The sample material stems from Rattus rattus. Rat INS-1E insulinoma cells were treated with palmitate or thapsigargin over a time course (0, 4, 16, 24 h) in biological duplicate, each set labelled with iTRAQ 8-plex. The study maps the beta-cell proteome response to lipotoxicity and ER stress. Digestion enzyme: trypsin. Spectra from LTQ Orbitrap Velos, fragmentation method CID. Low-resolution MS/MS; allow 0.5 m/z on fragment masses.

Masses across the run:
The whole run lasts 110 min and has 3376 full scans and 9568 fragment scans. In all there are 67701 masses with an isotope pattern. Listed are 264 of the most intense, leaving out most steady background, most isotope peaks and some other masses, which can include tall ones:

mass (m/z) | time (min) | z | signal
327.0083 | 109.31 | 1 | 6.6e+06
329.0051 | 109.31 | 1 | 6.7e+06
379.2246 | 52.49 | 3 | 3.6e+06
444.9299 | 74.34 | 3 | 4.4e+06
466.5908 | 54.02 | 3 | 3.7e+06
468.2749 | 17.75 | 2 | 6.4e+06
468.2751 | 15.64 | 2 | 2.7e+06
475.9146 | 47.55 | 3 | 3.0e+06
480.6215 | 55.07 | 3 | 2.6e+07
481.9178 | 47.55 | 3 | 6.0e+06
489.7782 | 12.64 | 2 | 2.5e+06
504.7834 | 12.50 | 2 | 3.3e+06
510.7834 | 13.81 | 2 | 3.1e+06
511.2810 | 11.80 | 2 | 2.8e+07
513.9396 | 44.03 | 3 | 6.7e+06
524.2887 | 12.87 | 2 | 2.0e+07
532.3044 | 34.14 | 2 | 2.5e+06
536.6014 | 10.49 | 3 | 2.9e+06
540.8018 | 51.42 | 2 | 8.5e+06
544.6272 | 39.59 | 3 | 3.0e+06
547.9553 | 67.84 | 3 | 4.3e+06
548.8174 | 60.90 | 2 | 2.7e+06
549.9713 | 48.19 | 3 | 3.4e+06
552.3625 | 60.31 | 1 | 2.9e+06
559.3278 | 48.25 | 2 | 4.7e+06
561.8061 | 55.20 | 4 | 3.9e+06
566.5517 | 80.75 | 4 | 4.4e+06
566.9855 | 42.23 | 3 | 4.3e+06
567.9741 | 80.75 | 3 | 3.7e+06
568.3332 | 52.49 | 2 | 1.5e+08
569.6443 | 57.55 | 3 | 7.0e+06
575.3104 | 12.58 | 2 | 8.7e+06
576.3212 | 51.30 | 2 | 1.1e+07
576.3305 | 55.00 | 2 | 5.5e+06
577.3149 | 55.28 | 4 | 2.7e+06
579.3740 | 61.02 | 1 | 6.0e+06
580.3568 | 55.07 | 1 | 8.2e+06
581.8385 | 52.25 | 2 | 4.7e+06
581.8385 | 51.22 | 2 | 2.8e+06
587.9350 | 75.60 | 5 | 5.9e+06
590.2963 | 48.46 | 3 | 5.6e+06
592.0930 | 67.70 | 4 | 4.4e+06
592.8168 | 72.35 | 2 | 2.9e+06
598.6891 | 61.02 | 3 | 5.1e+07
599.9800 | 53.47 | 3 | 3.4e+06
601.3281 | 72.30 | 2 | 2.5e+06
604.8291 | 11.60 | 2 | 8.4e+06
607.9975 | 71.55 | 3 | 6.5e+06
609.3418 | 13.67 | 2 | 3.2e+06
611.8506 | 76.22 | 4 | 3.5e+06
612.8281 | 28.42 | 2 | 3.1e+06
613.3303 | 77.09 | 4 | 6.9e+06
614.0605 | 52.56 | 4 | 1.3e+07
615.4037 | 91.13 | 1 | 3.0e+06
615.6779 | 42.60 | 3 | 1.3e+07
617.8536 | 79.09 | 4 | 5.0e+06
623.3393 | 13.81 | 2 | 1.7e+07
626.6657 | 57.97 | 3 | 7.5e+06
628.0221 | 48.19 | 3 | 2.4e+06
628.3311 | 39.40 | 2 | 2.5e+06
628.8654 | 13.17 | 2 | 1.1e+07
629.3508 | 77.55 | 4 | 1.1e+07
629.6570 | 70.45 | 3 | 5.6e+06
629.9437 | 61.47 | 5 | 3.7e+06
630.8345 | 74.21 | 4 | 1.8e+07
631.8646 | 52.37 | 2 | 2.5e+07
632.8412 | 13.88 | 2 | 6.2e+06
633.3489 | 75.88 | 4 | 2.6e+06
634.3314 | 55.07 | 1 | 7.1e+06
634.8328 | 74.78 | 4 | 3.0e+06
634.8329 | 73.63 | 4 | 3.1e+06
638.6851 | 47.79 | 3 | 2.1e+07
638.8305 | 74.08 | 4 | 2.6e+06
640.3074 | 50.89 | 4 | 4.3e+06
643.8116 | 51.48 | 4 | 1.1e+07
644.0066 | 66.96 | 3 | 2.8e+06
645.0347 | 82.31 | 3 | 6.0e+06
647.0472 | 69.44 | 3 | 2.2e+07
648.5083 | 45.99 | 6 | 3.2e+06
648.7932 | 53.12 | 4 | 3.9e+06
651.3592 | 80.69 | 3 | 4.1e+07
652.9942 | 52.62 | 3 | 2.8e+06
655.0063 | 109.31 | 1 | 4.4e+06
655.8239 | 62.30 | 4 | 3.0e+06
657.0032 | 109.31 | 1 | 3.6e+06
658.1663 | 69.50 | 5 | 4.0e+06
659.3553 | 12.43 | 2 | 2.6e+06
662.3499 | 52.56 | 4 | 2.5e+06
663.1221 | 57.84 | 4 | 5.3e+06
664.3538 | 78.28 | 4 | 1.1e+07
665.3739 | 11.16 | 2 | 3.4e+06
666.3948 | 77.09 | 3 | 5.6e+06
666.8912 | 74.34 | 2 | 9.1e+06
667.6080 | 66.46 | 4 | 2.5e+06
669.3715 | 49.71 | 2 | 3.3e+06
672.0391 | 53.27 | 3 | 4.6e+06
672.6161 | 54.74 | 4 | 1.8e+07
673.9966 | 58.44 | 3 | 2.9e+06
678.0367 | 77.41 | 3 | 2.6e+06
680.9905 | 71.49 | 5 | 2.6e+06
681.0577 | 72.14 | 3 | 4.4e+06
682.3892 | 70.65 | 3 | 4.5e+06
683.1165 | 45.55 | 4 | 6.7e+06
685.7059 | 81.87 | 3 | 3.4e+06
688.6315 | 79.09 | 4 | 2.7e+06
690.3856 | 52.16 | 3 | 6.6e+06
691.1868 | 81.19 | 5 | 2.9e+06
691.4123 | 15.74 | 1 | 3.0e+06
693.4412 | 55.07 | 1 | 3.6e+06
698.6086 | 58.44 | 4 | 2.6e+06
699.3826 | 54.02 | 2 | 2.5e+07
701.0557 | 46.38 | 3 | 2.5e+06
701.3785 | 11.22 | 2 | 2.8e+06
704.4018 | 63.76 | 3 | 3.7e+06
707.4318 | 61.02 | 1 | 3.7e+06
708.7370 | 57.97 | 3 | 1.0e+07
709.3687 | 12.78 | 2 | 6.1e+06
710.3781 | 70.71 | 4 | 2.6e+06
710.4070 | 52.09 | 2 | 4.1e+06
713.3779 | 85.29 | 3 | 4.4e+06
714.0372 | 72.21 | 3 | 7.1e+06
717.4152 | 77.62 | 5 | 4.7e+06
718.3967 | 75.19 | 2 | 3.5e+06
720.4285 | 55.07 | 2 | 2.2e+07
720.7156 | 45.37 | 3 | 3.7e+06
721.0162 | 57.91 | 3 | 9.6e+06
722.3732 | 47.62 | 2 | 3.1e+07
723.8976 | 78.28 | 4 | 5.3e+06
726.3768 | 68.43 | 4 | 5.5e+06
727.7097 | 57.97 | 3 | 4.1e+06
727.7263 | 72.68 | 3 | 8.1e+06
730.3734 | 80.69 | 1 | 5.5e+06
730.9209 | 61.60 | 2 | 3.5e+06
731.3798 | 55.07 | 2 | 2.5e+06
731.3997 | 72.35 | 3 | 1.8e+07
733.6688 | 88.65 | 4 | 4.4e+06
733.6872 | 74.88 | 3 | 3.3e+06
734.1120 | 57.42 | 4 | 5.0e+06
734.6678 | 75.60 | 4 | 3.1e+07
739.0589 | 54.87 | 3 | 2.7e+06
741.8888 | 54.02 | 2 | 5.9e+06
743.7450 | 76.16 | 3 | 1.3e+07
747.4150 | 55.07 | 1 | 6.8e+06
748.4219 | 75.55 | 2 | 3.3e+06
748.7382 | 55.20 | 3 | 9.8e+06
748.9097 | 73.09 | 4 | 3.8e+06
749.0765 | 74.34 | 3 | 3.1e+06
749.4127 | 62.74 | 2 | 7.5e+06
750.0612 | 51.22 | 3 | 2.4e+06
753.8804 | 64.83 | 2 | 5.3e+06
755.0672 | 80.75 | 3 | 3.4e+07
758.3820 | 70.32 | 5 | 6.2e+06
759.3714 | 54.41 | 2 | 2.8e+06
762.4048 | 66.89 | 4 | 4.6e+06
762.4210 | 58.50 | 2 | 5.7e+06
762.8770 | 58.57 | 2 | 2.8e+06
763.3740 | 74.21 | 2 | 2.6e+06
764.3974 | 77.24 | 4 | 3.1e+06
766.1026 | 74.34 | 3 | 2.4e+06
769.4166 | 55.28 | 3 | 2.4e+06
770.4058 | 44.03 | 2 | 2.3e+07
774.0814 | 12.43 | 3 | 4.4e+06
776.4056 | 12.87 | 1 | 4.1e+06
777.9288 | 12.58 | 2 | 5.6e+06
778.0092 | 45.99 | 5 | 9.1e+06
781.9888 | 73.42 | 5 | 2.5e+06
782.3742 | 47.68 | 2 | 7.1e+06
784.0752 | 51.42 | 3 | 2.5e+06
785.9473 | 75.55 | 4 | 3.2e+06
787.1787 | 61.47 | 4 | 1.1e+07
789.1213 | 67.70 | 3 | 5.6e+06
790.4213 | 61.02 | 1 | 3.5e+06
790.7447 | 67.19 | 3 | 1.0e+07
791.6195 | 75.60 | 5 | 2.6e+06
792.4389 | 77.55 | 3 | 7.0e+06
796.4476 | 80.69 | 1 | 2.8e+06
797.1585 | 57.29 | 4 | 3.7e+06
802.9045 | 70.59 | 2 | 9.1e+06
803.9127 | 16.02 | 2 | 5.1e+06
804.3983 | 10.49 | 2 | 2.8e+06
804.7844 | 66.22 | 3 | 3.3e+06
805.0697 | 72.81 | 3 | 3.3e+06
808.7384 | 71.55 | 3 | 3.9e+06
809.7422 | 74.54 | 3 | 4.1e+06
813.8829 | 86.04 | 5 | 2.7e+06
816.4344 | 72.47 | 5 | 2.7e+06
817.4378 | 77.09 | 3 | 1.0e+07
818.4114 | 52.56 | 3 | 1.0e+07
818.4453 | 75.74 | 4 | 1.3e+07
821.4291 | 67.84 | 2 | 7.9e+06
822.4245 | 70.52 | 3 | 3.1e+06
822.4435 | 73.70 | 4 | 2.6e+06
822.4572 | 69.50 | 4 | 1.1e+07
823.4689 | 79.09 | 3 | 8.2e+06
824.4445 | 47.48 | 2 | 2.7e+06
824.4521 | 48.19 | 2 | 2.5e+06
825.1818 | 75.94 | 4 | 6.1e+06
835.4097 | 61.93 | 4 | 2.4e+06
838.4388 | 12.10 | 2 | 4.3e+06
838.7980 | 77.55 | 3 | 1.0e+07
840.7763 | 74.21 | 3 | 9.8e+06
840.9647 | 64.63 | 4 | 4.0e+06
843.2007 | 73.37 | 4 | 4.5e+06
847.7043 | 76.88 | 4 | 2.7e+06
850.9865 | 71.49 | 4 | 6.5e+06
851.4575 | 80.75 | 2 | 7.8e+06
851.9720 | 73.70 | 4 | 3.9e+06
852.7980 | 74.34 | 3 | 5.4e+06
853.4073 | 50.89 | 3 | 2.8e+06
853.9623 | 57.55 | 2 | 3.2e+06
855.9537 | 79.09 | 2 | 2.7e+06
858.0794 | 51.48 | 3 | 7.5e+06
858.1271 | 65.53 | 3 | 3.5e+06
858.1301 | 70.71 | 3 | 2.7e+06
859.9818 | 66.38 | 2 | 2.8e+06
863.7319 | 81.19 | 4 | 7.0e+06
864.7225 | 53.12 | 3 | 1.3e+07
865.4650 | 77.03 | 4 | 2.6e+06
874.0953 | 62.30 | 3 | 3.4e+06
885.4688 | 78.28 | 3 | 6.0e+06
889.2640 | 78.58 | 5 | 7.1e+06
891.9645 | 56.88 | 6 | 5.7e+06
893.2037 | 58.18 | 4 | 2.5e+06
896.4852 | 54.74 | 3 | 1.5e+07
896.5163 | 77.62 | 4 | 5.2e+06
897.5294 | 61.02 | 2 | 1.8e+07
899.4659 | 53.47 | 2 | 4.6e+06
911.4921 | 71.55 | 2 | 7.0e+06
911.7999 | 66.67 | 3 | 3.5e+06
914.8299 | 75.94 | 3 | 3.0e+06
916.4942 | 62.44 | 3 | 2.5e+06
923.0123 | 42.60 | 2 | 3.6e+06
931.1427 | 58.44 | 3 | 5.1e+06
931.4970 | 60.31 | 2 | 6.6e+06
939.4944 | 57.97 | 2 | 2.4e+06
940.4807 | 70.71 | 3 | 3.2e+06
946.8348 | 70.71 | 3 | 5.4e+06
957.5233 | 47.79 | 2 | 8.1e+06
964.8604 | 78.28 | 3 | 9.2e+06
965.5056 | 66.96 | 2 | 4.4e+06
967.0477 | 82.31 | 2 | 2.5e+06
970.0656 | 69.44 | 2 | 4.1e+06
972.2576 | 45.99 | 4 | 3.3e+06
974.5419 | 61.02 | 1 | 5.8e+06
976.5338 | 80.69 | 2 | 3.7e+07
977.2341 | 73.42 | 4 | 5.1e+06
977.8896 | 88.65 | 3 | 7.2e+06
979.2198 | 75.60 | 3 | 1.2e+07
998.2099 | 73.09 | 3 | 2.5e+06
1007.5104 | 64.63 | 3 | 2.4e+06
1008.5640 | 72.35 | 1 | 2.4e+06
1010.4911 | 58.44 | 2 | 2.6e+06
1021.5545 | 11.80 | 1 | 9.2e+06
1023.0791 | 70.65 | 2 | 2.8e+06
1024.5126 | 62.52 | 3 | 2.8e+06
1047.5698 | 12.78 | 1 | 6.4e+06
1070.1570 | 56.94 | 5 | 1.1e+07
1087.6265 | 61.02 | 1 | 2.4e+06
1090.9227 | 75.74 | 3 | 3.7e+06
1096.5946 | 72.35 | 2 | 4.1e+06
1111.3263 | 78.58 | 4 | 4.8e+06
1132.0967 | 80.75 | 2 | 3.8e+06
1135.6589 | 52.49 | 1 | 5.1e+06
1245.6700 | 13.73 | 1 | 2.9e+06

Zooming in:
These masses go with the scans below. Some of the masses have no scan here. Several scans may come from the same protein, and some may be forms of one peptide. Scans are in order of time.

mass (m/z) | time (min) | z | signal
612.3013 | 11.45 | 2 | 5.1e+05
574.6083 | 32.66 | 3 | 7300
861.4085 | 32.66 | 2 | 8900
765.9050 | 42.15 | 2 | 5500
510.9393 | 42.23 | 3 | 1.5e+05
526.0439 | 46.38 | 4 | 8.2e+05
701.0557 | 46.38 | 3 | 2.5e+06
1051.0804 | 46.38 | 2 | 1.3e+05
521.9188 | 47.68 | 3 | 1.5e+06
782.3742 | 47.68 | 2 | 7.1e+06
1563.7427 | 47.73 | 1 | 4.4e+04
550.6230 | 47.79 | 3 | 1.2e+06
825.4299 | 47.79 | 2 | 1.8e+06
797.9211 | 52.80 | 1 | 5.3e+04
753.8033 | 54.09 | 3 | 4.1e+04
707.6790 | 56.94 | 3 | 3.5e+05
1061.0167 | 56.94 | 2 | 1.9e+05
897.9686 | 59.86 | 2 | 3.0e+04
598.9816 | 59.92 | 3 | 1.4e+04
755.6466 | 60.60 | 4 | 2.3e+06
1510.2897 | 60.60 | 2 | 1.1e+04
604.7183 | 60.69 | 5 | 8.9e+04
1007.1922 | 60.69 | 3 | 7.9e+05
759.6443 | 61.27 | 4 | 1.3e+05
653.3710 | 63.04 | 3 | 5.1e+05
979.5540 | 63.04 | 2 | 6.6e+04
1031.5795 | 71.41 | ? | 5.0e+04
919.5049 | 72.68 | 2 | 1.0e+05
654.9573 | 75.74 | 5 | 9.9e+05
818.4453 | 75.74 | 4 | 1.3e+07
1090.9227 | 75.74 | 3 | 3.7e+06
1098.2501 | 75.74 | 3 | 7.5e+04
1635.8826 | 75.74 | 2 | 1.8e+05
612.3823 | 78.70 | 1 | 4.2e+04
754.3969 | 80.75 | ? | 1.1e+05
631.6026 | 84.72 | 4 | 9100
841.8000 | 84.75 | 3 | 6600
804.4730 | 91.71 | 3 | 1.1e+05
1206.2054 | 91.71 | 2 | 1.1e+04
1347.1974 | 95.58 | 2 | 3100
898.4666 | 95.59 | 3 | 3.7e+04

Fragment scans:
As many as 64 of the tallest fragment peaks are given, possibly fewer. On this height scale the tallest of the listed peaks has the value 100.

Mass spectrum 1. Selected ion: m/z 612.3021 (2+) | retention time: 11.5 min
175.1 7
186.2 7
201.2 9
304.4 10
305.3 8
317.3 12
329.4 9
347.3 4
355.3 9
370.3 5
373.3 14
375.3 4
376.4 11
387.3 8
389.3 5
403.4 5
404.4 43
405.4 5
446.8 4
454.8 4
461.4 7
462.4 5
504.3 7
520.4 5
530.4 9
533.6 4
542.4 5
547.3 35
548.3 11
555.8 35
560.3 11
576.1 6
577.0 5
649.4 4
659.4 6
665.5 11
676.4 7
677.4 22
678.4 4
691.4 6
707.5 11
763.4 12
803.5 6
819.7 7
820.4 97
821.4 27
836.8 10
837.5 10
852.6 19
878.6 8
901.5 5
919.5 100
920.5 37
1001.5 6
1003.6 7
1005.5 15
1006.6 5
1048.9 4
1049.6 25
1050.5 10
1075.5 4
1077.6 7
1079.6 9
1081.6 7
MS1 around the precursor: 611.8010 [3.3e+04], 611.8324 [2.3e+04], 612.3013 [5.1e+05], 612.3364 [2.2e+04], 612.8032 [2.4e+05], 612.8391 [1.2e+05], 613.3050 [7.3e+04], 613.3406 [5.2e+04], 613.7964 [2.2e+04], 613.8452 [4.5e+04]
Proposed sequence: (itraq8)-VGSEC(cam)PDR, very likely, 90%
Assigned peaks: y1 175.1; y3-17 370.3; y6-18^2 373.3; a1 376.4; y3 387.3; b1 404.4; b1+i 405.4; b2 461.4; a3 520.4; b3-18 or y4-17 530.4; y4 547.3; a4 649.4; y5 676.4; b4 677.4; b4+i 678.4; y6 763.4; y7 820.4; y7+i 821.4; b5 837.5; b7 1049.6; b7+i 1050.5

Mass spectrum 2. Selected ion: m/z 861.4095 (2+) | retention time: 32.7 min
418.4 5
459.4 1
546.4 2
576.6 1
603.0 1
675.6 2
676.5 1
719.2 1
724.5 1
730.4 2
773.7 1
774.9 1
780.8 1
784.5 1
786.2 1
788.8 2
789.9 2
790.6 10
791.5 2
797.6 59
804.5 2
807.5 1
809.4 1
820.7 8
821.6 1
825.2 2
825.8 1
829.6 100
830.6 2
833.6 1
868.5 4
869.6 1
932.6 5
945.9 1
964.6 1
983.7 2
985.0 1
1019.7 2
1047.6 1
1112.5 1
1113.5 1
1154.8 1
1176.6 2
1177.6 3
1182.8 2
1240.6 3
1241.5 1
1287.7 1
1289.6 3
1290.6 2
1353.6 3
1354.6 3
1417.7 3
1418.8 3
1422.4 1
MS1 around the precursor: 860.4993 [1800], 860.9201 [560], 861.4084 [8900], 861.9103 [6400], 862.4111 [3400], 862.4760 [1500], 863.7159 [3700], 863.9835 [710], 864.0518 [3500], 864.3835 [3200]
Proposed sequence: (itraq8)-LQEDTQYM(ox)AM(ox)R, very likely, 90%
Assigned peaks: b1 418.4; b4 790.6; b4+i 791.5; y7 932.6; b6 1019.7; y9 1176.6

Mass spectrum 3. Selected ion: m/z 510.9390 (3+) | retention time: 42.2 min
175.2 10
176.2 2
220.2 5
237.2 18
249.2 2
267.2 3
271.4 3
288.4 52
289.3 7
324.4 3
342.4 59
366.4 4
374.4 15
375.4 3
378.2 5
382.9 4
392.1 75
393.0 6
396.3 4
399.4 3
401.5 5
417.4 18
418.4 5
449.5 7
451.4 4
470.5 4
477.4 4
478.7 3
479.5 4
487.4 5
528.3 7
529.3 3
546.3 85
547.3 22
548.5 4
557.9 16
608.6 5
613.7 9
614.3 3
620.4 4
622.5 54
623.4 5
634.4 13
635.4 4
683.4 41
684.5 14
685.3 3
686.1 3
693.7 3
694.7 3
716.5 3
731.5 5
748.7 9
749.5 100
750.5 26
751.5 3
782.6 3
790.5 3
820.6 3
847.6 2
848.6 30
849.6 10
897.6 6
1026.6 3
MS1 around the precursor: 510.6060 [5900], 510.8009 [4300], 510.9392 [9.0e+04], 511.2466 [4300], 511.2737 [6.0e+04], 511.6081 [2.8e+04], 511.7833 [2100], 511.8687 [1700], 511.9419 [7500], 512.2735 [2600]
Proposed sequence: (itraq8)-SIEDVHEEIR, near certain, 99%
Assigned peaks: y1 175.2; y2 288.4; y5^2 342.4; y6^2 392.1; y3-18 399.4; y3 417.4; y3+i 418.4; y7^2 449.5; a2 477.4; b2-18 487.4; y4-18 528.3; y4-18+i 529.3; y4 546.3; y4+i 547.3; b7^2 557.9; b8-18^2 613.7; b8^2 622.5; b3 634.4; b3+i 635.4; y5 683.4; y5+i 684.5; b4-18 731.5; b4 749.5; b4+i 750.5; y6 782.6; b5 848.6; b5+i 849.6; y7 897.6; y8 1026.6

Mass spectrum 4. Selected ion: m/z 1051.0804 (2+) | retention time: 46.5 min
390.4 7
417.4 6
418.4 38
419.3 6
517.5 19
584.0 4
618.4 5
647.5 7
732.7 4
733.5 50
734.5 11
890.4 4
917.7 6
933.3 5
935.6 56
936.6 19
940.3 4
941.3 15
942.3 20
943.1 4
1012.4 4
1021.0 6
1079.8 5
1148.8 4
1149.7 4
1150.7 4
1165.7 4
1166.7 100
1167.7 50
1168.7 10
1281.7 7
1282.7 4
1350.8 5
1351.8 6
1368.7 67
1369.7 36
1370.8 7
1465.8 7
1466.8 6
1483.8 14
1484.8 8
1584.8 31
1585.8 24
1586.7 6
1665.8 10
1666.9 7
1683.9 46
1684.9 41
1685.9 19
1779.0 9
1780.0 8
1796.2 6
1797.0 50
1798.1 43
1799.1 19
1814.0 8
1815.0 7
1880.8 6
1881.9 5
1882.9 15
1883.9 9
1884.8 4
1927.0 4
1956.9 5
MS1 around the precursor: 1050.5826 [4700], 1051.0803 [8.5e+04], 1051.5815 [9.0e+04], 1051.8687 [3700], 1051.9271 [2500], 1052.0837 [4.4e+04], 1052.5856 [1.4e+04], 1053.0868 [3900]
Proposed sequence: (itraq8)-IVTDSDSK(itraq8)TEELR, near certain, 99%
Assigned peaks: a1 390.4; y3 417.4; b1 418.4; b1+i 419.3; b2 517.5; y7^2 584.0; b3 618.4; y5 647.5; b4 733.5; b4+i 734.5; b6-18 917.7; b6 935.6; b6+i 936.6; y6 1079.8; y7-18 1148.8; y7 1166.7; y7+i 1167.7; y8 1281.7; y8+i 1282.7; y9-18 1350.8; y9-17 1351.8; y9 1368.7; y9+i 1369.7; y10-18 1465.8; y10 1483.8; y10+i 1484.8; y11 1584.8; y11+i 1585.8; y12-18 1665.8; y12 1683.9; b11-18 1796.2; b11-17 1797.0; b11-17+i 1798.1; b11 1814.0; b11+i 1815.0; b12 1927.0

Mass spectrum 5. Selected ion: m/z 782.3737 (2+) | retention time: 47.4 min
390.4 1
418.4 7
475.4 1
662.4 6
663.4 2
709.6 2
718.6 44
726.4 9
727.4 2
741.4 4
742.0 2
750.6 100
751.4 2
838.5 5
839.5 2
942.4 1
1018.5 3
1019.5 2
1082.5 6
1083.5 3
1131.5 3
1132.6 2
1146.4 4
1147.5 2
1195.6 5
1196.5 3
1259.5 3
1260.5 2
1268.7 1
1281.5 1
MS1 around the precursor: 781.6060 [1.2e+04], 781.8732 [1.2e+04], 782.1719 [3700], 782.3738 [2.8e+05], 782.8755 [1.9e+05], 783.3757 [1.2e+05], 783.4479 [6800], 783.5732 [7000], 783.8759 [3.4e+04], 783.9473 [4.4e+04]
Proposed sequence: (itraq8)-LGM(ox)TDAFM(ox)EGR, very likely, 90%
Assigned peaks: b1 418.4; y6 726.4; y6+i 727.4; b5 838.5; b5+i 839.5; y10 1146.4; y10+i 1147.5

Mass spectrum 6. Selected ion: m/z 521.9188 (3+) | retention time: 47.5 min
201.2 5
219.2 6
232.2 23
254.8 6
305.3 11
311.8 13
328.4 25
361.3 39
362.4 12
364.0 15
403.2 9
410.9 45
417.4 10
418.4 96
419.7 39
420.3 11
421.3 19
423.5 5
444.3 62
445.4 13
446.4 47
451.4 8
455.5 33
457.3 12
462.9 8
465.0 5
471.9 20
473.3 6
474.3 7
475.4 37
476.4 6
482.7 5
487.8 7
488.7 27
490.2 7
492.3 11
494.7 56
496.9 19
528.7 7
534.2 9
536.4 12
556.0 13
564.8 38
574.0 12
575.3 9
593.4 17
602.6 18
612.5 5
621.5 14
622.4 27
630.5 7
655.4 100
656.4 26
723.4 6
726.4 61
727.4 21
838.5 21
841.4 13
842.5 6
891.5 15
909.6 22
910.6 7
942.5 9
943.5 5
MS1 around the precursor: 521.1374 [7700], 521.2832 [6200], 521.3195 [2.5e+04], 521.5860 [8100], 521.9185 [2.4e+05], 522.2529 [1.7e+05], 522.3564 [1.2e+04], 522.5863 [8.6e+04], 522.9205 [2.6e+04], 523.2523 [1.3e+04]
Same neutral mass as scan 5, at another charge and at about the same time. The peaks in common include that scan's b1, b5 and y6.
Proposed sequence: (itraq8)-LGM(ox)TDAFM(ox)EGR, near certain, 99%
Assigned peaks: y2 232.2; y4^2 254.8; y5^2 328.4; y3 361.3; y3+i 362.4; y6^2 364.0; b5-18^2 410.9; b1 418.4; b5^2 419.7; y7^2 421.3; b6-18^2 446.4; b6^2 455.5; b2-18 457.3; y8-18^2 462.9; y8^2 471.9; b2 475.4; b2+i 476.4; y4-18 490.2; y9-18^2 536.4; y10^2 574.0; b8-18^2 593.4; b8^2 602.6; b3 622.4; y5 655.4; y5+i 656.4; b4 723.4; y6 726.4; y6+i 727.4; b5 838.5; y7 841.4; y7+i 842.5; b6-18 891.5; b6 909.6; b6+i 910.6; y8 942.5; y8+i 943.5

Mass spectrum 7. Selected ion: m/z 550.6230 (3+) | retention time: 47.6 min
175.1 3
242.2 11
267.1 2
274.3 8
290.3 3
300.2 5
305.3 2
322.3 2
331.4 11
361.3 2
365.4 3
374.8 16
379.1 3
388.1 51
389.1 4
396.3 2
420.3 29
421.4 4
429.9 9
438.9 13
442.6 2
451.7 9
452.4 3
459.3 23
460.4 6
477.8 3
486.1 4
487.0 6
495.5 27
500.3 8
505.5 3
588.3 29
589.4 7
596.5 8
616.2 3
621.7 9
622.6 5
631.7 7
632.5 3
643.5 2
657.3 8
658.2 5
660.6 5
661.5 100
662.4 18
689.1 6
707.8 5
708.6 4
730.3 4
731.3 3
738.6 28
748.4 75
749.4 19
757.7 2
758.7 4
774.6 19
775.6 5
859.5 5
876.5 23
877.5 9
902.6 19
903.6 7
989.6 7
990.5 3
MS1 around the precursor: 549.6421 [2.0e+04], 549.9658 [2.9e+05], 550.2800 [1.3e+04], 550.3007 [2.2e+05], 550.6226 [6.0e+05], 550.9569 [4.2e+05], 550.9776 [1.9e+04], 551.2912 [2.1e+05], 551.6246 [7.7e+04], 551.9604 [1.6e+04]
Proposed sequence: (itraq8)-DLQLQC(cam)EANVR, near certain, 99%
Assigned peaks: y1 175.1; y2 274.3; b3^2 331.4; y6^2 374.8; b4^2 or y3 388.1; b1 420.3; b1+i 421.4; y7-18^2 429.9; y7^2 438.9; b5^2 451.7; y4 459.3; y4+i 460.4; y8^2 495.5; a2 505.5; y5 588.3; y5+i 589.4; b7^2 596.5; b3-18 643.5; b3 661.5; b3+i 662.4; b9^2 689.1; b10^2 738.6; y6 748.4; y6+i 749.4; b4 774.6; b4+i 775.6; y7-17 859.5; y7 876.5; y7+i 877.5; b5 902.6; b5+i 903.6; y8 989.6; y8+i 990.5

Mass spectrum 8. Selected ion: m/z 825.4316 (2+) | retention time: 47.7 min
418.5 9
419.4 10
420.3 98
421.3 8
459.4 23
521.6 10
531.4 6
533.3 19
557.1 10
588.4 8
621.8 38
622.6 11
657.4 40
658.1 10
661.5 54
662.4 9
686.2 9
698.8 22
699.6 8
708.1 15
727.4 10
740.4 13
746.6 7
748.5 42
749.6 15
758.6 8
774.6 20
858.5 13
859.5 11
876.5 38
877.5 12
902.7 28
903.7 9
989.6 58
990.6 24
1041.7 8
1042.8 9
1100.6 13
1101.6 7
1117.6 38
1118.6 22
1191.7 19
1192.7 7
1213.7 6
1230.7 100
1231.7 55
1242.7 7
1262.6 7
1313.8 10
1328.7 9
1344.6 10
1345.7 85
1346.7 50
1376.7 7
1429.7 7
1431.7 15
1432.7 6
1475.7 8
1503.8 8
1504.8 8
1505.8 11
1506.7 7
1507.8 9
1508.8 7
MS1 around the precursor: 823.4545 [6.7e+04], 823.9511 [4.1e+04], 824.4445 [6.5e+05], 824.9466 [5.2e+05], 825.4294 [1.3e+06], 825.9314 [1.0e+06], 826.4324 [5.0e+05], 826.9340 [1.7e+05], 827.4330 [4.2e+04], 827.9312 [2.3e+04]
Same neutral mass as scan 7, in a different charge state and at about the same time. Recurring here: that scan's b3, b4, b5, y4, y5, y6, y7 and y8.
Proposed sequence: (itraq8)-DLQLQC(cam)EANVR, near certain, 99%
Assigned peaks: b1 420.3; b1+i 421.3; y4 459.4; b2 533.3; y5 588.4; b3 661.5; b3+i 662.4; a4 746.6; y6 748.5; y6+i 749.6; b4 774.6; y7-18 858.5; y7 876.5; y7+i 877.5; b5 902.7; b5+i 903.7; y8 989.6; y8+i 990.6; y9-17 1100.6; y9-17+i 1101.6; y9 1117.6; y9+i 1118.6; b7 1191.7; b7+i 1192.7; y10-17 1213.7; y10 1230.7; y10+i 1231.7; b8 1262.6; b9 1376.7; b10 1475.7

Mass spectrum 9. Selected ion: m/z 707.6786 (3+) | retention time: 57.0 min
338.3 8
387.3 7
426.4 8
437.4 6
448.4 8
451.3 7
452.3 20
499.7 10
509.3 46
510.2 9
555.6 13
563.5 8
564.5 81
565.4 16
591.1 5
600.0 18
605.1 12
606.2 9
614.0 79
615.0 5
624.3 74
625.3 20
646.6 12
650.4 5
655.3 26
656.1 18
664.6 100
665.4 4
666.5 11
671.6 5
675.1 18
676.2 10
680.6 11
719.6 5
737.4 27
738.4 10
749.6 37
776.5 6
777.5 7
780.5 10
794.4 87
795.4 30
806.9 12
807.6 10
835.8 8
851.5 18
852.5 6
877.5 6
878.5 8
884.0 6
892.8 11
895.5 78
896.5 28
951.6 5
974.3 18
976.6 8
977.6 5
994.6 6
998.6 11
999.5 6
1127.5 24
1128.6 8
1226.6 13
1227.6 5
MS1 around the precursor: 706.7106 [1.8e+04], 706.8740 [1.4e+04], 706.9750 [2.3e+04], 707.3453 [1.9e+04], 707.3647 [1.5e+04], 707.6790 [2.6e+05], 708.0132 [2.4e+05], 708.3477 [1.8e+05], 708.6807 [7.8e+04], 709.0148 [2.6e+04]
Proposed sequence: (itraq8)-M(ox)LTNAM(ox)EVTGLDGNYR, near certain, 99%
Assigned peaks: y2 338.3; b5^2 426.4; y8^2 448.4; b1 or y3 452.3; y4 509.3; y4+i 510.2; b7^2 564.5; b8^2 614.0; y5 624.3; y5+i 625.3; b9-18^2 655.3; b9^2 664.6; b3 666.5; y12^2 671.6; y6 737.4; y6+i 738.4; b11^2 749.6; y7-18 776.5; b4 780.5; y7 794.4; y7+i 795.4; b12^2 806.9; y15^2 or b13^2 835.8; b5 851.5; b5+i 852.5; y8-18 877.5; b14^2 892.8; y8 895.5; y8+i 896.5; b15^2 974.3; y9 994.6; b6 998.6; b6+i 999.5; b7 1127.5; b7+i 1128.6; b8 1226.6; b8+i 1227.6

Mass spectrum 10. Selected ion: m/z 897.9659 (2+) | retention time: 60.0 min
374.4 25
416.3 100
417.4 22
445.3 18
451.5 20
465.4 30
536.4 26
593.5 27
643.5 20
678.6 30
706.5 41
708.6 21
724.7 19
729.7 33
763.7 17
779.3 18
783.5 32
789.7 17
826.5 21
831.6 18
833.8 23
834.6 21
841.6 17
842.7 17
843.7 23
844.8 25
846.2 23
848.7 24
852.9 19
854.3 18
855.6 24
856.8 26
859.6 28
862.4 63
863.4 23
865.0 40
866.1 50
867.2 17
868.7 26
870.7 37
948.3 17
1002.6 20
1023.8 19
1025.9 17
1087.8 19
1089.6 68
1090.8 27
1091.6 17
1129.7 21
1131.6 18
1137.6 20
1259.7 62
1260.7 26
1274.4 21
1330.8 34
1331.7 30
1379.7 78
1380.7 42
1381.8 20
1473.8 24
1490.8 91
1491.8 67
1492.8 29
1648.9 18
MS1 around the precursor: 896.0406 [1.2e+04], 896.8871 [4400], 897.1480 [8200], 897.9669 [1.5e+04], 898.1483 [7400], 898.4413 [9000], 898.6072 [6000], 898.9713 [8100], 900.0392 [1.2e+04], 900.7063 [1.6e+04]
Proposed sequence: (itraq8)-C(cam)AGITENTIDGLAR, very likely, 90%
Assigned peaks: y4 416.3; y4+i 417.4; b1 465.4; b2 536.4; b3 593.5; a4 678.6; b4 706.5; b5-18 789.7; y8-18 841.6; y8 859.6; y10 1089.6; y10+i 1090.8; y12 1259.7; y12+i 1260.7; y13 1330.8; y13+i 1331.7; b10 1379.7; b10+i 1380.7

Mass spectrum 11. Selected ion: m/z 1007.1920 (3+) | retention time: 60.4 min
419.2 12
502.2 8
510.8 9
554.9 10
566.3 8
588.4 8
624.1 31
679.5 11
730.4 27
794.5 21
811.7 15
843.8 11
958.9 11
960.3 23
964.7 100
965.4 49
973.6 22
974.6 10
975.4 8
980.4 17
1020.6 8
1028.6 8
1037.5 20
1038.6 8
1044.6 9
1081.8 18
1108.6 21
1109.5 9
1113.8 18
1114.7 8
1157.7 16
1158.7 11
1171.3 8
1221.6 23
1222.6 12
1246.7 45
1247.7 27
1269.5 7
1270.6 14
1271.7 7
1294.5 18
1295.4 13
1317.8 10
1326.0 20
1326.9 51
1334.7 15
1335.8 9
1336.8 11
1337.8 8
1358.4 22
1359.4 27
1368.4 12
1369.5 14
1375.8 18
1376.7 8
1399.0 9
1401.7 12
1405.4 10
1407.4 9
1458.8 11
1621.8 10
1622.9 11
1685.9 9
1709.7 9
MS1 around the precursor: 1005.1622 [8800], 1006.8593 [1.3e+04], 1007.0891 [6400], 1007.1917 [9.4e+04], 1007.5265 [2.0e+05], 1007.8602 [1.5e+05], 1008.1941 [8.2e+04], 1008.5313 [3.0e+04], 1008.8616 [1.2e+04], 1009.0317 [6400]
Proposed sequence: (itraq8)-NM(ox)IDAGDALIYM(ox)EPEK(itraq8)QVVSR, near certain, 99%
Assigned peaks: b1 419.2; y6^2 510.8; b2 566.3; y5 588.4; y8^2 624.1; b4 794.5; y11^2 843.8; y6 1020.6; b7 1037.5; b7+i 1038.6; b8 1108.6; b8+i 1109.5; y17^2 1113.8; y18^2 1171.3; b9 1221.6; b9+i 1222.6; y8 1246.7; y8+i 1247.7; b10 1334.7; b10+i 1335.8; y9 1375.8; y9+i 1376.7; y11 1685.9

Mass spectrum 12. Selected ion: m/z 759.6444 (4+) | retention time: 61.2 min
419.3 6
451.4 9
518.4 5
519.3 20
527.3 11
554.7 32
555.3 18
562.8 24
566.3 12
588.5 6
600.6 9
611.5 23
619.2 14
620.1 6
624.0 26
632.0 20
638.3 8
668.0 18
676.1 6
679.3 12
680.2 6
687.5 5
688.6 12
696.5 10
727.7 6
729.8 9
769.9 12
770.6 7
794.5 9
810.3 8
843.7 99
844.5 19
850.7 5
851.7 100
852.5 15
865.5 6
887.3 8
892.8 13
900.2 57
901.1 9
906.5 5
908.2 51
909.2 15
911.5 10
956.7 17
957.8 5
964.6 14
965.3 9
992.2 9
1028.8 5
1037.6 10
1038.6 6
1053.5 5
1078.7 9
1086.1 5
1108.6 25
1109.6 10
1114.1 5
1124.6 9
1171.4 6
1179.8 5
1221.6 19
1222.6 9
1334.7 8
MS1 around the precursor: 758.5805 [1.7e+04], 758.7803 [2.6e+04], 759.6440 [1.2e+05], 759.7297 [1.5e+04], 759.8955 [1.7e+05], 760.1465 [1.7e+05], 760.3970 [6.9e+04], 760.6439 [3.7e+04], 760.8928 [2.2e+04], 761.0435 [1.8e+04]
Compared with scan 11, the neutral mass is about 15.99 Da heavier. Recurring here: that scan's b2, b4, b7, b8, b9, b10, y5 and y8^2. Moved by the same mass, divided by the ion's charge: scan 11's y11^2 to 851.7.
Proposed sequence: (itraq8)-NM(ox)IDAGDALIYM(diox)EPEK(itraq8)QVVSR, very likely, 90%
Assigned peaks: b1 419.3; b2 566.3; y5 588.5; y8^2 624.0; b10^2 668.0; b3 679.3; b3+i 680.2; y9^2 688.6; y10^2 769.9; b4 794.5; y11^2 851.7; b5 865.5; y12^2 908.2; y13^2 964.6; b7 1037.6; b7+i 1038.6; y16^2 1086.1; b8 1108.6; b8+i 1109.6; b9 1221.6; b9+i 1222.6; b10 1334.7

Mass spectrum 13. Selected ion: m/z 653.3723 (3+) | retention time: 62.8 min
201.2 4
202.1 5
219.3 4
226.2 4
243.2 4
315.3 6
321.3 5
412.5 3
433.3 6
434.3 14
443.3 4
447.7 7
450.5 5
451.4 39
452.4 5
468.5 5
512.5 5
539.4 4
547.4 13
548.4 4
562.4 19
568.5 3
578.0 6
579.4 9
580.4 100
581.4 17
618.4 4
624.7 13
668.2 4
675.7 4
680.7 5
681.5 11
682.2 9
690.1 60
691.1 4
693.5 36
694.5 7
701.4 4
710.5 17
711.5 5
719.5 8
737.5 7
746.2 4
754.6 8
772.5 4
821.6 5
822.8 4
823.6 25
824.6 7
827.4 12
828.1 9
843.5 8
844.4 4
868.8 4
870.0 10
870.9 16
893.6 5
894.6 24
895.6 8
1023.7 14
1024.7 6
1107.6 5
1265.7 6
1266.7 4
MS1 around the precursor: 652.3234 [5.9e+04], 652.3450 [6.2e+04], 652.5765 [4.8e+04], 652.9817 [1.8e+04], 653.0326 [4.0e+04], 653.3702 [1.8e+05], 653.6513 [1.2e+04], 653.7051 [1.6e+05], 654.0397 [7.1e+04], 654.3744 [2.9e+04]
Proposed sequence: (itraq8)-ELYLAENQIEK(itraq8), near certain, 99%
Assigned peaks: b1 434.3; y1 451.4; y1+i 452.4; y5^2 468.5; b6^2 512.5; b2 547.4; b2+i 548.4; y2-18 562.4; y7^2 568.5; y2 580.4; y2+i 581.4; y8^2 or b8-18^2 624.7; b9^2 690.1; y3 693.5; y3+i 694.5; b3 710.5; b3+i 711.5; y4 821.6; b4 823.6; b4+i 824.6; b5 894.6; b5+i 895.6; b6 1023.7; b6+i 1024.7; b8 1265.7; b8+i 1266.7

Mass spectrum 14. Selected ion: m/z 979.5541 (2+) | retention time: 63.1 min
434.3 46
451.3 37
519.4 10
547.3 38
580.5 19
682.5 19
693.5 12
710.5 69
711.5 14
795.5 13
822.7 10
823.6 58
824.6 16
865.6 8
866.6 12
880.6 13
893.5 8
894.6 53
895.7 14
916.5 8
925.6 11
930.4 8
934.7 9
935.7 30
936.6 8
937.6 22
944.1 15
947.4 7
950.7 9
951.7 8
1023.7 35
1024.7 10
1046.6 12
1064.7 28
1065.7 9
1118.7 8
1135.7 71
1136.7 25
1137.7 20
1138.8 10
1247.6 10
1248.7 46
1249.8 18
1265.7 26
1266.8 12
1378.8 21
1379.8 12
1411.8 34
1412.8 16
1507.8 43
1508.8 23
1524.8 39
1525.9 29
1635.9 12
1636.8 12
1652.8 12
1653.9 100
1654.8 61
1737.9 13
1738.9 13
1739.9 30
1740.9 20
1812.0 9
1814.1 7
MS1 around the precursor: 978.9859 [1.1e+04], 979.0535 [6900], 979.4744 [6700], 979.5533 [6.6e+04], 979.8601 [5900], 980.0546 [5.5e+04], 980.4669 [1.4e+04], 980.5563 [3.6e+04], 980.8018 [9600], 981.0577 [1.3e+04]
Same neutral mass as scan 13, at another charge and at about the same time. The peaks in common include that scan's b3, b4, b5, b6, b8, y1, y2 and y3.
Proposed sequence: (itraq8)-ELYLAENQIEK(itraq8), near certain, 99%
Assigned peaks: b1 434.3; y1 451.3; a2 519.4; b2 547.3; y2 580.5; a3 682.5; y3 693.5; b3 710.5; b3+i 711.5; a4 795.5; b4 823.6; b4+i 824.6; a5 866.6; b5 894.6; b5+i 895.7; y5 935.7; y5+i 936.6; b6 1023.7; b6+i 1024.7; y6-18 1046.6; y6 1064.7; y6+i 1065.7; y7-17 1118.7; y7 1135.7; y7+i 1136.7; b7 1137.7; b7+i 1138.8; y8 1248.7; y8+i 1249.8; b8 1265.7; b8+i 1266.8; b9 1378.8; b9+i 1379.8; y9 1411.8; y9+i 1412.8; b10 1507.8; b10+i 1508.8; y10 1524.8; y10+i 1525.9

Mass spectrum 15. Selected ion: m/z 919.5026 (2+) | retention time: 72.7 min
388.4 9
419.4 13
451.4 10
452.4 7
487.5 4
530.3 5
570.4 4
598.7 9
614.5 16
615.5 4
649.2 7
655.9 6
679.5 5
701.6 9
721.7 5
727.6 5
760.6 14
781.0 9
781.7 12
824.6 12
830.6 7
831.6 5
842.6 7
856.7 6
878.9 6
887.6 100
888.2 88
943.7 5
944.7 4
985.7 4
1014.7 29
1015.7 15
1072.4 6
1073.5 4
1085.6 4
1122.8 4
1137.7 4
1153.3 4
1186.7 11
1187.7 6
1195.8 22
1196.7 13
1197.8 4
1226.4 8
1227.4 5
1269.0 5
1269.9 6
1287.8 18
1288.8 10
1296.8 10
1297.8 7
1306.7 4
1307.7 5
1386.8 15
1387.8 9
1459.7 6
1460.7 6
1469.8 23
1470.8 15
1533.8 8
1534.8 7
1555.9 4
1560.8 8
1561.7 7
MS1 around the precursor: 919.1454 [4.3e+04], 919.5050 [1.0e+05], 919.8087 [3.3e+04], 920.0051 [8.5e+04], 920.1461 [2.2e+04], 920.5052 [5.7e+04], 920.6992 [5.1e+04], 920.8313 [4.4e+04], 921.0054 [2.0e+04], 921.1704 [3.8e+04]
Proposed sequence: (itraq8)-M(ox)VTGDALETALAIGR, very likely, 90%
Assigned peaks: b1 452.4; y7 701.6; b5 824.6; y8 830.6; y9 943.7; y10 1014.7; y10+i 1015.7; b8 1137.7; y12 1186.7; y12+i 1187.7; y13-18 1269.9; y13 1287.8; y13+i 1288.8; y14 1386.8; y14+i 1387.8

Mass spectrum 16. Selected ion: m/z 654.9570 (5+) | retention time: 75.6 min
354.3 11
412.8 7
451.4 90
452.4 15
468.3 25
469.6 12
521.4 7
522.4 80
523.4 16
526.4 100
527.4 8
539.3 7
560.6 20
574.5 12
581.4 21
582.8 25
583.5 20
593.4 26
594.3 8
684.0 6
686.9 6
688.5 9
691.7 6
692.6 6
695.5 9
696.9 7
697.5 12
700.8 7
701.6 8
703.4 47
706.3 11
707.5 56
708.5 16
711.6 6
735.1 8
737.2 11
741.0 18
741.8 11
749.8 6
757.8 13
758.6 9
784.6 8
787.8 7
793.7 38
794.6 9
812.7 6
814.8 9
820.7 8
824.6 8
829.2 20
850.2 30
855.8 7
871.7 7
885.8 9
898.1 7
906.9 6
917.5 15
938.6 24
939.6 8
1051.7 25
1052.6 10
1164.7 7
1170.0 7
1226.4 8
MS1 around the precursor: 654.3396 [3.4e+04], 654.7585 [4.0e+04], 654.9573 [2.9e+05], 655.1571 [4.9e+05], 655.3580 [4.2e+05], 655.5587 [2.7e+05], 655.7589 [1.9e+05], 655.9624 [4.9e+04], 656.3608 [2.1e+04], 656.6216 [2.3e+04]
Proposed sequence: (itraq8)-YINENLIINTDELGRDC(cam)LINAAK(itraq8), near certain, 99%
Assigned peaks: y4^2 354.3; y1 451.4; y1+i 452.4; b1 468.3; y2 522.4; y2+i 523.4; b6^2 526.4; b2 581.4; y3 593.4; y3+i 594.3; b3 695.5; y16^3 703.4; y4 707.5; y4+i 708.5; y10^2 711.6; y17^3 741.0; y5 820.7; b4 824.6; b5 938.6; b5+i 939.6; b6 1051.7; b6+i 1052.6; b7 1164.7; b18^2 1226.4

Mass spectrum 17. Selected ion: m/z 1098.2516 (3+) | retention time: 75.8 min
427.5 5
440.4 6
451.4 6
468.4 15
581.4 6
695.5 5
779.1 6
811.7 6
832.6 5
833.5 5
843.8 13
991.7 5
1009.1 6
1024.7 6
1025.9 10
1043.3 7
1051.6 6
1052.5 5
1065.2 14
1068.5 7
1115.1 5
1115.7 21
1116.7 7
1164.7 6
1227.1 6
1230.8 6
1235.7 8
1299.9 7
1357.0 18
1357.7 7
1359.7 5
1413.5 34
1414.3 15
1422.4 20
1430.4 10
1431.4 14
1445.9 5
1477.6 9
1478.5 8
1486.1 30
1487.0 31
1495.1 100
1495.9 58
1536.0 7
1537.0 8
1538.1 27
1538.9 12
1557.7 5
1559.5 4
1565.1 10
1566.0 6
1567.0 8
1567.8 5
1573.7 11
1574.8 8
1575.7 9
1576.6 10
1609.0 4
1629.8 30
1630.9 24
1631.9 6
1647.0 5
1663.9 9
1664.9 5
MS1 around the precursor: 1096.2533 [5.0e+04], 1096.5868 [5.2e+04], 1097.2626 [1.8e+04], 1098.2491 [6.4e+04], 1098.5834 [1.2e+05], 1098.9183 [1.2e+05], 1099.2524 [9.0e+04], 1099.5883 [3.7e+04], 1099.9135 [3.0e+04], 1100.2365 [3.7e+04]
Proposed sequence: (itraq8)-YINENLIINTDELGRDC(cam)LINAAK(itraq8) with a sodium ion in place of a proton (+21.982 Da); the site is not settled, toss-up, 40%
Assigned peaks: a1 440.4; y1 451.4; b1 468.4; b2 581.4; b3 695.5; y12^2 832.6; b15^2 1043.3; b6 1051.6; b6+i 1052.5; y16^2 1065.2; b7 1164.7; y20^2 1299.9; y21^2 1357.0; y22^2 1413.5; b11 1629.8; b11+i 1630.9; y12-17 1647.0; y12 1663.9; y12+i 1664.9

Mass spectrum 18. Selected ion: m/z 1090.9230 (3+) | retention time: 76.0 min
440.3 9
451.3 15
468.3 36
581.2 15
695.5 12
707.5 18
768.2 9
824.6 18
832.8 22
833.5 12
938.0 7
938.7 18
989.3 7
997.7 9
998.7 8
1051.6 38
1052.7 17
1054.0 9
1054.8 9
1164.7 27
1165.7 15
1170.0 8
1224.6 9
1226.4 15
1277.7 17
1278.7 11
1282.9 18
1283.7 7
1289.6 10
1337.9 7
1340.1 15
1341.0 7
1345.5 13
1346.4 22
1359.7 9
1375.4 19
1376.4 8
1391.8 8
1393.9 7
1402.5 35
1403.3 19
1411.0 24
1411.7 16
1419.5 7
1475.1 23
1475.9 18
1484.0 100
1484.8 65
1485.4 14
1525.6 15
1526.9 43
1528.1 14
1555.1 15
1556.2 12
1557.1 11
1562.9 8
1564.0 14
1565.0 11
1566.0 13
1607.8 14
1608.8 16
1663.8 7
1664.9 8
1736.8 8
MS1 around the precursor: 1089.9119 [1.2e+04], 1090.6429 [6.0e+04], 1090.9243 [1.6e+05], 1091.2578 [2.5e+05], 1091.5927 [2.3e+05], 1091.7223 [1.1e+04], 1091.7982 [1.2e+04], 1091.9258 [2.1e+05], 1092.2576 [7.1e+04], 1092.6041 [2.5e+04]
Same neutral mass as scan 16, in a different charge state and at about the same time. Recurring here: that scan's b3, b4, b5, b6, b7, b18^2, y1 and y4.
Proposed sequence: (itraq8)-YINENLIINTDELGRDC(cam)LINAAK(itraq8), near certain, 99%
Assigned peaks: a1 440.3; y1 451.3; b1 468.3; b3 695.5; y4 707.5; y11^2 768.2; b4 824.6; y12^2 832.8; b5 938.7; y15^2 997.7; b6 1051.6; b6+i 1052.7; y16^2 1054.0; b7 1164.7; b7+i 1165.7; b17^2 1170.0; y19^2 1224.6; b18^2 1226.4; b8 1277.7; b8+i 1278.7; b19^2 1282.9; b20^2 1340.1; b21^2 1375.4; b9 1391.8; y22^2 1402.5; b22^2 1411.0; b11 1607.8; b11+i 1608.8; y12 1663.8; y12+i 1664.9; b12 1736.8

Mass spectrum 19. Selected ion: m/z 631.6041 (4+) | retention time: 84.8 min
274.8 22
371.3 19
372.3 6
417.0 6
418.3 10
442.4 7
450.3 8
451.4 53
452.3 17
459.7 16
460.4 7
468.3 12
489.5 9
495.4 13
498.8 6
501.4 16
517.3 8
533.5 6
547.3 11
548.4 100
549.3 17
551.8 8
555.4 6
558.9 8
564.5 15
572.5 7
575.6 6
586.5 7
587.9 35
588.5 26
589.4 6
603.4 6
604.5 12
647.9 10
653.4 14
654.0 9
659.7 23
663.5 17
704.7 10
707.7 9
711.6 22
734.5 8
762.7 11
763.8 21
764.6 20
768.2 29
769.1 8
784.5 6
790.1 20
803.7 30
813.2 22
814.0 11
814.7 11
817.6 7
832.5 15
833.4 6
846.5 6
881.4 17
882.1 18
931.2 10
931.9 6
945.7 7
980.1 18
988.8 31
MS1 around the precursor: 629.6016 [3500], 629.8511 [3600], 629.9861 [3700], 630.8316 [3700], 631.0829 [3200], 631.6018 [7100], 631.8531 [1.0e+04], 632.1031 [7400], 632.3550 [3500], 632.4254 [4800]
Proposed sequence: (itraq8)-ALVDELEW(diox)EIARVDPK(itraq8), very likely, 85%
Assigned peaks: y2^2 274.8; y1 451.4; y1+i 452.3; b2 489.5; y6^2 495.4; y2 548.4; y2+i 549.3; b3 588.5; b3+i 589.4; y3 663.5; b9^2 711.6; y4 762.7; b10^2 768.2; y10^2 790.1; b11^2 803.7; b5 832.5; b5+i 833.4; y11^2 846.5; b12^2 881.4; b13^2 931.2; b6 945.7; b14^2 988.8

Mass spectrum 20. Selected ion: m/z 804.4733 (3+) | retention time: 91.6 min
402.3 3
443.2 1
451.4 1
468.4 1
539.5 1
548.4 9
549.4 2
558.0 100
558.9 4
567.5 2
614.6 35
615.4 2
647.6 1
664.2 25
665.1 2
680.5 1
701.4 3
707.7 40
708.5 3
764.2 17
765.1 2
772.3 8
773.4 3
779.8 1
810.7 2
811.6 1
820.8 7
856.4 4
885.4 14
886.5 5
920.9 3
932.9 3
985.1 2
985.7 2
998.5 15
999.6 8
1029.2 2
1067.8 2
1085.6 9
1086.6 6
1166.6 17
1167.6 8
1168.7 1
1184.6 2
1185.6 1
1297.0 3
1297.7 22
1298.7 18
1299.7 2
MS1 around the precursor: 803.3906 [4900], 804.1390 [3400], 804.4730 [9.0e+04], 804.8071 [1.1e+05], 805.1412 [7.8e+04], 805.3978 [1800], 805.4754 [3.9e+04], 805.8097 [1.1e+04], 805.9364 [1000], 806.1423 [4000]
Proposed sequence: (ac)-AELSEEALLSVLPTIRVPK(itraq8), near certain, 99%
Assigned peaks: y4^2 402.3; b4 443.2; y1 451.4; y2 548.4; y2+i 549.4; y7^2 558.0; y9^2 664.2; b6 701.4; y10^2 707.7; y11^2 764.2; b7 772.3; b7+i 773.4; y12^2 820.8; b8 885.4; b8+i 886.5; y14^2 920.9; b9 998.5; b9+i 999.6; b10 1085.6; b10+i 1086.6; b11-18 1166.6; b11-18+i 1167.6; b11 1184.6; b11+i 1185.6; b12 1297.7; b12+i 1298.7

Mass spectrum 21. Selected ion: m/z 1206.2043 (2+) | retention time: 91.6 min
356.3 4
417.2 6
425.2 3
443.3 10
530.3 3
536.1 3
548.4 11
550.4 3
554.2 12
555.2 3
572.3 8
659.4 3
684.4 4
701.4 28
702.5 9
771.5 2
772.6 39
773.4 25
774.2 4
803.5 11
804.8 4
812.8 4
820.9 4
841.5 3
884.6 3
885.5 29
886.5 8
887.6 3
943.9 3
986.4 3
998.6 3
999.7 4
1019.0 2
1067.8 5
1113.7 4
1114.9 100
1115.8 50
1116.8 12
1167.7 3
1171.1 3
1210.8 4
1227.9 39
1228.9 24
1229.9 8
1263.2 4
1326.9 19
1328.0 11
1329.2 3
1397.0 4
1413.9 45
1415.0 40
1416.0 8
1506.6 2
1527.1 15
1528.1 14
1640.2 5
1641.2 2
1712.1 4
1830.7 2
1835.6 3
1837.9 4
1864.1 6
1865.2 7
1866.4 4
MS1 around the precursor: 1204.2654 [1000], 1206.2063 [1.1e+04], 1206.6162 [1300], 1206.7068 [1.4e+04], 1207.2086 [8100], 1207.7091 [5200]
Same neutral mass as scan 20, at another charge and at about the same time. Recurring here: that scan's b4, b6, b7, b8, b9 and y2.
Proposed sequence: (ac)-AELSEEALLSVLPTIRVPK(itraq8), near certain, 99%
Assigned peaks: b3 356.3; b4-18 425.2; b4 443.3; y2 548.4; b5-18 554.2; b5-18+i 555.2; b5 572.3; b6 701.4; b6+i 702.5; b7 772.6; y4 803.5; b8 885.5; b8+i 886.5; b9 998.6; y6-18 999.7; y7 1114.9; y7+i 1115.8; y8-17 1210.8; y8 1227.9; y8+i 1228.9; y9 1326.9; y9+i 1328.0; y10-17 1397.0; y10 1413.9; y10+i 1415.0; y11 1527.1; y11+i 1528.1; y12 1640.2; y12+i 1641.2; b17 1864.1; b17+i 1865.2

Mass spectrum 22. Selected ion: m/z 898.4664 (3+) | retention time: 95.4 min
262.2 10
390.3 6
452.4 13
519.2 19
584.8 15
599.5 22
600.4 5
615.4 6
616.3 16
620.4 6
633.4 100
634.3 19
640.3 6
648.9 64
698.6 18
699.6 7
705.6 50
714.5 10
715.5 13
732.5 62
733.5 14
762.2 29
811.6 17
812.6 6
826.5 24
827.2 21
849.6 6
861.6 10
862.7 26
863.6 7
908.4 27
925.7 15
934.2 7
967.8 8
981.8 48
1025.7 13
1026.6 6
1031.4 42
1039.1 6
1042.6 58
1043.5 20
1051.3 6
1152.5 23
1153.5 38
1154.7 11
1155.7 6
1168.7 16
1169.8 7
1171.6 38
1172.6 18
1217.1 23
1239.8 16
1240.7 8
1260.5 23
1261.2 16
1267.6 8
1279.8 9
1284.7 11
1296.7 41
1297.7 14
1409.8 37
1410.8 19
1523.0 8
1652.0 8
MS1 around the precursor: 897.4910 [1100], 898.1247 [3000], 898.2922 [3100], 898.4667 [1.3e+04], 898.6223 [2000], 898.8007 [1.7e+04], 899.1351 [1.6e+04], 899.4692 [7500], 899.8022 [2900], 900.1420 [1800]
Proposed sequence: (itraq8)-FFVLNNEAGLLEYFVNEQSR, near certain, 99%
Assigned peaks: y2 262.2; y3 390.3; b1 452.4; y4 519.2; b7^2 584.8; b2 599.5; b2+i 600.4; y5-18 615.4; y5-17 616.3; b8^2 620.4; y5 633.4; y5+i 634.3; b9^2 648.9; b3 698.6; b10^2 705.6; y6-18 714.5; y6-17 715.5; y6 732.5; y6+i 733.5; b11^2 762.2; b4 811.6; b4+i 812.6; b12^2 826.5; y7-18 861.6; b13^2 908.4; b5 925.7; b14^2 981.8; y8-17 1025.7; y8-17+i 1026.6; b15^2 1031.4; y18-18^2 1039.1; y8 1042.6; y8+i 1043.5; b17^2 1152.5; y9-18 1153.5; y9-18+i 1154.7; b7 1168.7; b7+i 1169.8; y9 1171.6; y9+i 1172.6; b18^2 1217.1; b8 1239.8; b8+i 1240.7; b19^2 1260.5; y10-17 1267.6; b9-17 1279.8; y10 1284.7; b9 1296.7; b9+i 1297.7; b10 1409.8; b10+i 1410.8; b11 1523.0; b12 1652.0

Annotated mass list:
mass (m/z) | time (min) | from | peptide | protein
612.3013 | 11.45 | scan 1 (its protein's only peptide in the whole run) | (itraq8)-VGSEC(cam)PDR | Pabpc4 (rests on one peptide)
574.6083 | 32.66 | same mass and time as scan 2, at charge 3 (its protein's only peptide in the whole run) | (itraq8)-LQEDTQYM(ox)AM(ox)R | Rfx2 (rests on one peptide)
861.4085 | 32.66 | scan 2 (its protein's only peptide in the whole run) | (itraq8)-LQEDTQYM(ox)AM(ox)R | Rfx2 (rests on one peptide)
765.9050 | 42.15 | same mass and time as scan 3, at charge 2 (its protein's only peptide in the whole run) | (itraq8)-SIEDVHEEIR | Dtymk (rests on one peptide)
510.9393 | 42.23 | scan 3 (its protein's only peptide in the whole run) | (itraq8)-SIEDVHEEIR | Dtymk (rests on one peptide)
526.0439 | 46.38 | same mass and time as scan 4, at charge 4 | (itraq8)-IVTDSDSK(itraq8)TEELR | Slk
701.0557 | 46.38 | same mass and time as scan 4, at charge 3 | (itraq8)-IVTDSDSK(itraq8)TEELR | Slk
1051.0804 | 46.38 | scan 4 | (itraq8)-IVTDSDSK(itraq8)TEELR | Slk
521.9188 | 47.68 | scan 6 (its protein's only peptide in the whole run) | (itraq8)-LGM(ox)TDAFM(ox)EGR | Serpinb6a (rests on one peptide)
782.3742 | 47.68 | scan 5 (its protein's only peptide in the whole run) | (itraq8)-LGM(ox)TDAFM(ox)EGR | Serpinb6a (rests on one peptide)
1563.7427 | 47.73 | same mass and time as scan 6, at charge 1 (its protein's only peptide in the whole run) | (itraq8)-LGM(ox)TDAFM(ox)EGR | Serpinb6a (rests on one peptide)
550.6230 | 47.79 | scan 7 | (itraq8)-DLQLQC(cam)EANVR | Slk
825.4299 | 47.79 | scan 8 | (itraq8)-DLQLQC(cam)EANVR | Slk
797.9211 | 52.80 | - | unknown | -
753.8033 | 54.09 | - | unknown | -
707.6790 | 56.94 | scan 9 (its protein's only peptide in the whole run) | (itraq8)-M(ox)LTNAM(ox)EVTGLDGNYR | Mtor (rests on one peptide)
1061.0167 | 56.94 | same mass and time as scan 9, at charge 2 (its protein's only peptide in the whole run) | (itraq8)-M(ox)LTNAM(ox)EVTGLDGNYR | Mtor (rests on one peptide)
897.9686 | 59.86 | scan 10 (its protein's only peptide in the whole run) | (itraq8)-C(cam)AGITENTIDGLAR | Spint2 (rests on one peptide)
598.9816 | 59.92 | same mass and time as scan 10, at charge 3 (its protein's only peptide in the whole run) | (itraq8)-C(cam)AGITENTIDGLAR | Spint2 (rests on one peptide)
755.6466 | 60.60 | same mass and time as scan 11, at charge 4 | (itraq8)-NM(ox)IDAGDALIYM(ox)EPEK(itraq8)QVVSR | Lars1
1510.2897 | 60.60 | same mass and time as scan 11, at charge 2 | (itraq8)-NM(ox)IDAGDALIYM(ox)EPEK(itraq8)QVVSR | Lars1
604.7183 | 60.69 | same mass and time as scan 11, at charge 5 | (itraq8)-NM(ox)IDAGDALIYM(ox)EPEK(itraq8)QVVSR | Lars1
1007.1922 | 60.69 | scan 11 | (itraq8)-NM(ox)IDAGDALIYM(ox)EPEK(itraq8)QVVSR | Lars1
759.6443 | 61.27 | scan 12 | (itraq8)-NM(ox)IDAGDALIYM(diox)EPEK(itraq8)QVVSR | Lars1
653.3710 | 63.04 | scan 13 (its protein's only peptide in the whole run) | (itraq8)-ELYLAENQIEK(itraq8) | Lrrc40 (rests on one peptide)
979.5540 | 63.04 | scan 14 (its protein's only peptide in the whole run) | (itraq8)-ELYLAENQIEK(itraq8) | Lrrc40 (rests on one peptide)
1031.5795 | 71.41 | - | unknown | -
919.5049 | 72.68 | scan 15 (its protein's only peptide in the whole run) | (itraq8)-M(ox)VTGDALETALAIGR | Atp2c2 (rests on one peptide)
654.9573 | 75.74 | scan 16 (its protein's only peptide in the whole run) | (itraq8)-YINENLIINTDELGRDC(cam)LINAAK(itraq8) | Tcp1 (rests on one peptide)
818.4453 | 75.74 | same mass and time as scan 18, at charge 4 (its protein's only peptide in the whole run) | (itraq8)-YINENLIINTDELGRDC(cam)LINAAK(itraq8) | Tcp1 (rests on one peptide)
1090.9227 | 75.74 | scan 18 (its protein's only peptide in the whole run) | (itraq8)-YINENLIINTDELGRDC(cam)LINAAK(itraq8) | Tcp1 (rests on one peptide)
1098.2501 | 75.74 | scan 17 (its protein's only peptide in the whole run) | (itraq8)-YINENLIINTDELGRDC(cam)LINAAK(itraq8) and a sodium ion in place of a proton (+21.982 Da), position not fixed by the fragments (only a guess) | Tcp1, if the peptide is right (rests on one peptide)
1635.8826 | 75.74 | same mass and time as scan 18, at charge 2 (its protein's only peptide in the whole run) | (itraq8)-YINENLIINTDELGRDC(cam)LINAAK(itraq8) | Tcp1 (rests on one peptide)
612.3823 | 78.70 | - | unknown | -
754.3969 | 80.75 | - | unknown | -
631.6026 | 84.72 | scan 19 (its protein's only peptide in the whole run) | (itraq8)-ALVDELEW(diox)EIARVDPK(itraq8) | Cnpy2 (rests on one peptide)
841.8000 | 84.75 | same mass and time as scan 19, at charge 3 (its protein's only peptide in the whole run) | (itraq8)-ALVDELEW(diox)EIARVDPK(itraq8) | Cnpy2 (rests on one peptide)
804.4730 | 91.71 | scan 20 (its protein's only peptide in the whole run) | (ac)-AELSEEALLSVLPTIRVPK(itraq8) | Usp5 (rests on one peptide)
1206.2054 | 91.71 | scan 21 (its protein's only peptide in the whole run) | (ac)-AELSEEALLSVLPTIRVPK(itraq8) | Usp5 (rests on one peptide)
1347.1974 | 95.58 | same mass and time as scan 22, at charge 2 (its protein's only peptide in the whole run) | (itraq8)-FFVLNNEAGLLEYFVNEQSR | Osbpl11 (rests on one peptide)
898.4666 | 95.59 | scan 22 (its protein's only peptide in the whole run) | (itraq8)-FFVLNNEAGLLEYFVNEQSR | Osbpl11 (rests on one peptide)

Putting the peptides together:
- Scans 4, 7 and 8: 2 peptides of STE20-like serine/threonine-protein kinase (Slk, O08815, Rattus norvegicus). These scans cover residues 811-823 and 1101-1111 of its 1206 residues.